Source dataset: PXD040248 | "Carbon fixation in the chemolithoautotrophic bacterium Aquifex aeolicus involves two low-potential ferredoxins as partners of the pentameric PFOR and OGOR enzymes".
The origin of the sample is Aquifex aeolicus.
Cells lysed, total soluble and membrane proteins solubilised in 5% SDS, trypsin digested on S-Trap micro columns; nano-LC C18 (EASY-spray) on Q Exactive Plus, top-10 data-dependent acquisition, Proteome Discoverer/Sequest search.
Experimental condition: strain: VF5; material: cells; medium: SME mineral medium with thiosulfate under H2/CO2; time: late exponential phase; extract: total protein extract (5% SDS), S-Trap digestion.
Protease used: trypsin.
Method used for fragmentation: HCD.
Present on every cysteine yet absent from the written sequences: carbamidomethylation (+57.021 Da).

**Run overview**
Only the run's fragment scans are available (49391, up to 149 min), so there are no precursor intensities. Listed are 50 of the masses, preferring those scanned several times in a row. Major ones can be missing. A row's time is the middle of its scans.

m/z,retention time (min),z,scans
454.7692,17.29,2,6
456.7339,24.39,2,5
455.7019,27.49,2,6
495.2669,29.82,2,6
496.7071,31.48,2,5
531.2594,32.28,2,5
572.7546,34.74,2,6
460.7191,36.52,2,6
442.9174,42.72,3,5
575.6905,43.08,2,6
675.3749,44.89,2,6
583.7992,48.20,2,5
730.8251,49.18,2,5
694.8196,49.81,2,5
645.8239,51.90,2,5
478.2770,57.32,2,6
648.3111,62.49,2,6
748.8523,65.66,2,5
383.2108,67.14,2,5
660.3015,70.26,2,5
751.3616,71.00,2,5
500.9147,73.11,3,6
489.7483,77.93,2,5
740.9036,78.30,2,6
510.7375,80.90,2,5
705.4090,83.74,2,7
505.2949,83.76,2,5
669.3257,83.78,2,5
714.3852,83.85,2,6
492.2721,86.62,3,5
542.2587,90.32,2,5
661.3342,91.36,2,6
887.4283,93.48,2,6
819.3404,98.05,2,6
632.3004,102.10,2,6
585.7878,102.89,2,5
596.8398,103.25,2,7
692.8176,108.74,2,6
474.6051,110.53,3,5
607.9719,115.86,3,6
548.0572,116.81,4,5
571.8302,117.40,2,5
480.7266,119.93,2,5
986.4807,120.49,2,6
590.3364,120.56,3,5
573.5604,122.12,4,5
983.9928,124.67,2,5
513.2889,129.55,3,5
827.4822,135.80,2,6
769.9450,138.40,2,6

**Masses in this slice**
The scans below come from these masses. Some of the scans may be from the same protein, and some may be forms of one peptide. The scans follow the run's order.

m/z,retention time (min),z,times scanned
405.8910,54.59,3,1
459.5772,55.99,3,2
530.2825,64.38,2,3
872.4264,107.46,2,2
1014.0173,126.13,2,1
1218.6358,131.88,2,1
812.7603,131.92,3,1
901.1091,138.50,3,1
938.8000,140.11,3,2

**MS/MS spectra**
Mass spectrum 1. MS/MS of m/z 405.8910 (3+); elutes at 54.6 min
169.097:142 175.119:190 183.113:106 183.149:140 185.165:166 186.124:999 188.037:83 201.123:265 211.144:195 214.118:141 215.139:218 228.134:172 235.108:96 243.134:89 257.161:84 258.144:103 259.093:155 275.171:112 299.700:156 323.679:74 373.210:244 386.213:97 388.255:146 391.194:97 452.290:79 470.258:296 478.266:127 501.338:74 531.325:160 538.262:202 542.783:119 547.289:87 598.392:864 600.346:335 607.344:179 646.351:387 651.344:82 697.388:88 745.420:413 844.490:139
Peaks accounted for: 175.119 is y1; 531.325 is y4; 646.351 is y5; 323.679 is y5++; 745.420 is y6; 373.210 is y6++; 844.490 is y7; 243.134 is b2; 257.161 is y4-H2O++; 478.266 is y8-H2O++; 542.783 is y9-H2O++; 215.139 is a2
Match: IEEVVDEVKR
Probability correct: 99%

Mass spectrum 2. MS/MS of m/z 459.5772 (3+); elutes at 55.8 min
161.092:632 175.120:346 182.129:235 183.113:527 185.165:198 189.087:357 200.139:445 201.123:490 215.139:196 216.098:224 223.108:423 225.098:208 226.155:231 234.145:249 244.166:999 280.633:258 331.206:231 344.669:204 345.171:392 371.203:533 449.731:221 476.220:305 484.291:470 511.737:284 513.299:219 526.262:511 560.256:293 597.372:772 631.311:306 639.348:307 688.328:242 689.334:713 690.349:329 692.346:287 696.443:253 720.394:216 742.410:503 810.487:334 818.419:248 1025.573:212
Peaks accounted for: 234.145 is y2; 371.203 is y3; 484.291 is y4; 597.372 is y5; 696.443 is y6; 810.487 is y7; 1025.573 is y9; 189.087 is b2; 161.092 is a2
Match: TSYSQNVLLHSK
Probability correct: 99%

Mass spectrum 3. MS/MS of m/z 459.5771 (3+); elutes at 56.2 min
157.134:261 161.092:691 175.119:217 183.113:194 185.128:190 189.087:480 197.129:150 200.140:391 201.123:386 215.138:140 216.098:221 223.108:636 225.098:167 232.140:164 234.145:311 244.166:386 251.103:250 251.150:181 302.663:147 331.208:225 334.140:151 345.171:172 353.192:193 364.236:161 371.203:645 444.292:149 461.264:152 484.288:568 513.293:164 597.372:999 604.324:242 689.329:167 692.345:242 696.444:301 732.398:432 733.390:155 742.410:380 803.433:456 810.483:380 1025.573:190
The same precursor as scan 2 and at about the same time. The peaks in common include that scan's b2, y2, y3, y4, y5, y6, y7 and y9.
Peaks accounted for: 234.145 is y2; 371.203 is y3; 484.288 is y4; 597.372 is y5; 696.444 is y6; 810.483 is y7; 1025.573 is y9; 513.293 is y9++; 189.087 is b2; 353.192 is y3-H2O; 461.264 is y8-NH3++; 334.140 is b3-H2O; 161.092 is a2; 216.098 is internal SQ; 223.108 is internal SY-CO; 225.098 is internal HS; 251.103 is internal SY; 251.150 is internal LH; 364.236 is internal LLH
Match: TSYSQNVLLHSK
Probability correct: 99%

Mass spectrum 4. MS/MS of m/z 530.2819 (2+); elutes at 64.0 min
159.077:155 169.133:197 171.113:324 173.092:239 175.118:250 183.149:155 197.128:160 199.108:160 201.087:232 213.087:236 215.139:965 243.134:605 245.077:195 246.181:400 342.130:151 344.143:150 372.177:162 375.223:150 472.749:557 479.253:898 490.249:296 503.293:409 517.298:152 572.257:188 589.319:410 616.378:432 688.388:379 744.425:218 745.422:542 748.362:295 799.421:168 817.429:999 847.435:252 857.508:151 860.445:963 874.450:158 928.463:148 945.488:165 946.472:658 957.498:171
Against scan 1, this peptide measures about 156.10 Da lighter. Recurring here: scan 1's b2. Shifted by that mass: scan 1's y4 to 375.223 (y3 here), y5 to 490.249 (y4 here), y6 to 589.319 (y5 here), y7 to 688.388 (y6 here).
Peaks accounted for: 246.181 is y2; 375.223 is y3; 490.249 is y4; 589.319 is y5; 688.388 is y6; 817.429 is y7; 946.472 is y8; 243.134 is b2; 372.177 is b3; 799.421 is y7-H2O; 928.463 is y8-H2O; 215.139 is a2; 344.143 is internal VDE
Match: IEEVVDEVK
Probability correct: 99%

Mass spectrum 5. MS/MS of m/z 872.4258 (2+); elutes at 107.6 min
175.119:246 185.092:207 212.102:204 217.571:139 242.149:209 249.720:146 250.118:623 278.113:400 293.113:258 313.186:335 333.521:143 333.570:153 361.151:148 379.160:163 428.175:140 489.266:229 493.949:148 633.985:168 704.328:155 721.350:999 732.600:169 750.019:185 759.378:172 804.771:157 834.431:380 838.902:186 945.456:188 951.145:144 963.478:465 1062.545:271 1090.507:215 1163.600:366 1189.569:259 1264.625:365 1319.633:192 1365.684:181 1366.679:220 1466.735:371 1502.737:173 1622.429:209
Peaks accounted for: 721.350 is y6; 834.431 is y7; 963.478 is y8; 1062.545 is y9; 1163.600 is y10; 1365.684 is y12; 1466.735 is y13; 278.113 is b2; 379.160 is b3; 704.328 is y6-NH3; 945.456 is y8-H2O; 361.151 is b3-H2O; 1189.569 is b11-H2O; 250.118 is a2; 185.092 is internal PS; 428.175 is internal PSNE; 1366.679 is y12 M+1
Match: NYTTTTVELPSNEFK
Probability correct: 99%

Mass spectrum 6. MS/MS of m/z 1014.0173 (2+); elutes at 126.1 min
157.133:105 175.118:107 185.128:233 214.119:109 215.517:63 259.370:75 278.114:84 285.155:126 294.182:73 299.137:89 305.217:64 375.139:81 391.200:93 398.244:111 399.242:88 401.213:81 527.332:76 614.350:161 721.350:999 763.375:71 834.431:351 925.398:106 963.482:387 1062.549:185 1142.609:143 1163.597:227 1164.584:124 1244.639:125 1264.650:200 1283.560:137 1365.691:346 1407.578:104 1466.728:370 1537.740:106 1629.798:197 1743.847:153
Against scan 5, the neutral mass is about 283.18 Da heavier. Shared peaks include that scan's y6, y7, y8, y9, y10, y12 and y13.
Peaks accounted for: 294.182 is y2; 721.350 is y6; 834.431 is y7; 963.482 is y8; 1062.549 is y9; 1163.597 is y10; 1264.650 is y11; 1365.691 is y12; 1466.728 is y13; 1629.798 is y14; 1743.847 is y15; 185.128 is b2; 398.244 is b4; 157.133 is a2; 214.119 is internal VN; 278.114 is internal NY; 285.155 is internal AVN; 299.137 is internal PSN
Match: IAVNYTTTTVELPSNEFK
Probability correct: 99%

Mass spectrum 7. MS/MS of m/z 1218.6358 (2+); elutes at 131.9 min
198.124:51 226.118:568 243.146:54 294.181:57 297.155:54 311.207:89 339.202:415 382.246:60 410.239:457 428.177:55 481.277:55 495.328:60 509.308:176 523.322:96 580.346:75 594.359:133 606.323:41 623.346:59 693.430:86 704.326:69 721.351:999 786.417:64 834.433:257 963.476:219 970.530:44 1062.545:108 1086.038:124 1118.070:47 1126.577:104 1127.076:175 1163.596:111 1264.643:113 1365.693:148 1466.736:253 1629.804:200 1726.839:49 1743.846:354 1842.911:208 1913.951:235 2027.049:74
Compared with scan 6, the neutral mass is about 409.24 Da heavier. Recurring here: that scan's y8, y9, y10, y11, y12, y13, y14 and y15. Moved by the same mass: scan 6's b2 to 594.359 (b6 here).
Peaks accounted for: 294.181 is y2; 721.351 is y6; 834.433 is y7; 963.476 is y8; 1062.545 is y9; 1163.596 is y10; 1264.643 is y11; 1365.693 is y12; 1466.736 is y13; 1629.804 is y14; 1743.846 is y15; 1842.911 is y16; 1913.951 is y17; 2027.049 is y18; 1126.577 is y20++; 410.239 is b4; 523.322 is b5; 594.359 is b6; 693.430 is b7; 970.530 is b9; 704.326 is y6-NH3; 1118.070 is y20-NH3++; 382.246 is a4; 495.328 is a5; 198.124 is internal PQ-CO; 226.118 is internal PQ; 297.155 is internal APQ; 339.202 is internal PQI; 428.177 is internal PSNE; 509.308 is internal PQIAV; 1127.076 is y20++ M+1
Match: LAPQIAVNYTTTTVELPSNEFK
Probability correct: 99%

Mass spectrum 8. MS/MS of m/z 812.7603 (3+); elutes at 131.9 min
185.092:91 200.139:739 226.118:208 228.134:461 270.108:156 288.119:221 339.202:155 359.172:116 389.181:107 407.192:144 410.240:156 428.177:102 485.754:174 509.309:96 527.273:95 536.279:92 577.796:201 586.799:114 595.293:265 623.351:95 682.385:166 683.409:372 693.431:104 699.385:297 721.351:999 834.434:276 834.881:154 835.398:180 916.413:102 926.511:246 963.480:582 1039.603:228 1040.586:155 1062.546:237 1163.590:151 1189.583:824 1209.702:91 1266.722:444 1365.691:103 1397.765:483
The same neutral mass as scan 7, at another charge and at about the same time. Shared peaks include scan 7's b4, b7, y6, y7, y8, y9, y10 and y12.
Peaks accounted for: 721.351 is y6; 834.434 is y7; 963.480 is y8; 1062.546 is y9; 1163.590 is y10; 1365.691 is y12; 410.240 is b4; 693.431 is b7; 339.202 is internal PQI; 428.177 is internal PSNE; 509.309 is internal PQIAV; 623.351 is internal PQIAVN
Match: LAPQIAVNYTTTTVELPSNEFK
Probability correct: 90%

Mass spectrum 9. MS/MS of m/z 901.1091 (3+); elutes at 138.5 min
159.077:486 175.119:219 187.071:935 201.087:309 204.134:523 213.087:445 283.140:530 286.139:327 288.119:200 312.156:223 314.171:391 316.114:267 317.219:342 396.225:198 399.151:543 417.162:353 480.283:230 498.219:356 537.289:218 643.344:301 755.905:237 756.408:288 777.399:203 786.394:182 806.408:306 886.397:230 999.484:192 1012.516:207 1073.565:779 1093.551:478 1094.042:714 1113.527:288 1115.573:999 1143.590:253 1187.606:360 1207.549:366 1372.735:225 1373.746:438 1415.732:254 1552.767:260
Peaks accounted for: 204.134 is y2; 317.219 is y3; 480.283 is y4; 643.344 is y5; 806.408 is y6; 1073.565 is y9; 537.289 is y9++; 1187.606 is y10; 1415.732 is y12; 1552.767 is y13; 1093.551 is y18++; 187.071 is b2; 316.114 is b3; 417.162 is b4; 399.151 is b4-H2O; 498.219 is b5-H2O; 159.077 is a2; 288.119 is a3
Match: GEETVYELDLHDINPGLYYYIGK
Probability correct: 99%

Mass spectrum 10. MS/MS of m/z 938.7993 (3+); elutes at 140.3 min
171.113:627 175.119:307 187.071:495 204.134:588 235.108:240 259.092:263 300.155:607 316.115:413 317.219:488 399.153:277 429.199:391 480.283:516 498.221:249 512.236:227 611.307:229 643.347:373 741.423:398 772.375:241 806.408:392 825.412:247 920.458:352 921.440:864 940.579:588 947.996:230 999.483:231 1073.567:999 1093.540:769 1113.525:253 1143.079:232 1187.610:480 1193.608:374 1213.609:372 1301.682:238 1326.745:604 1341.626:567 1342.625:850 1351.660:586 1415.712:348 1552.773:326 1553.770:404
Relative to scan 9, the neutral mass is about 113.07 Da heavier. Recurring here: scan 9's y4, y5, y6, y9, y10, y12, y13 and y18++.
Peaks accounted for: 204.134 is y2; 317.219 is y3; 480.283 is y4; 643.347 is y5; 806.408 is y6; 1073.567 is y9; 1187.610 is y10; 1415.712 is y12; 1552.773 is y13; 1093.540 is y18++; 1143.079 is y19++; 1193.608 is y20++; 171.113 is b2; 300.155 is b3; 429.199 is b4; 512.236 is b5-H2O; 611.307 is b6-H2O; 187.071 is internal GE; 259.092 is internal EE; 316.115 is internal GEE; 1553.770 is y13 M+1
Match: IGEETVYELDLHDINPGLYYYIGK
Probability correct: 99%

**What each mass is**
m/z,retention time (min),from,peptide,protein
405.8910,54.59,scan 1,IEEVVDEVKR,rny
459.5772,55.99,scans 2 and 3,TSYSQNVLLHSK,rny
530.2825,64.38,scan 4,IEEVVDEVK,rny
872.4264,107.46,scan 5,NYTTTTVELPSNEFK,rny
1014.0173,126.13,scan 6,IAVNYTTTTVELPSNEFK,rny
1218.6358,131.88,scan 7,LAPQIAVNYTTTTVELPSNEFK,rny
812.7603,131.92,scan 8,LAPQIAVNYTTTTVELPSNEFK,rny
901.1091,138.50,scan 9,GEETVYELDLHDINPGLYYYIGK,rny
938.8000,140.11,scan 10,IGEETVYELDLHDINPGLYYYIGK,rny

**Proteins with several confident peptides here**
- Scans 1, 2, 3, 4, 5, 6, 7, 8, 9 and 10: 8 peptides of Ribonuclease Y (rny, O67622). These scans cover residues 239-260, 322-331, 340-363 and 368-379 of its 558 residues.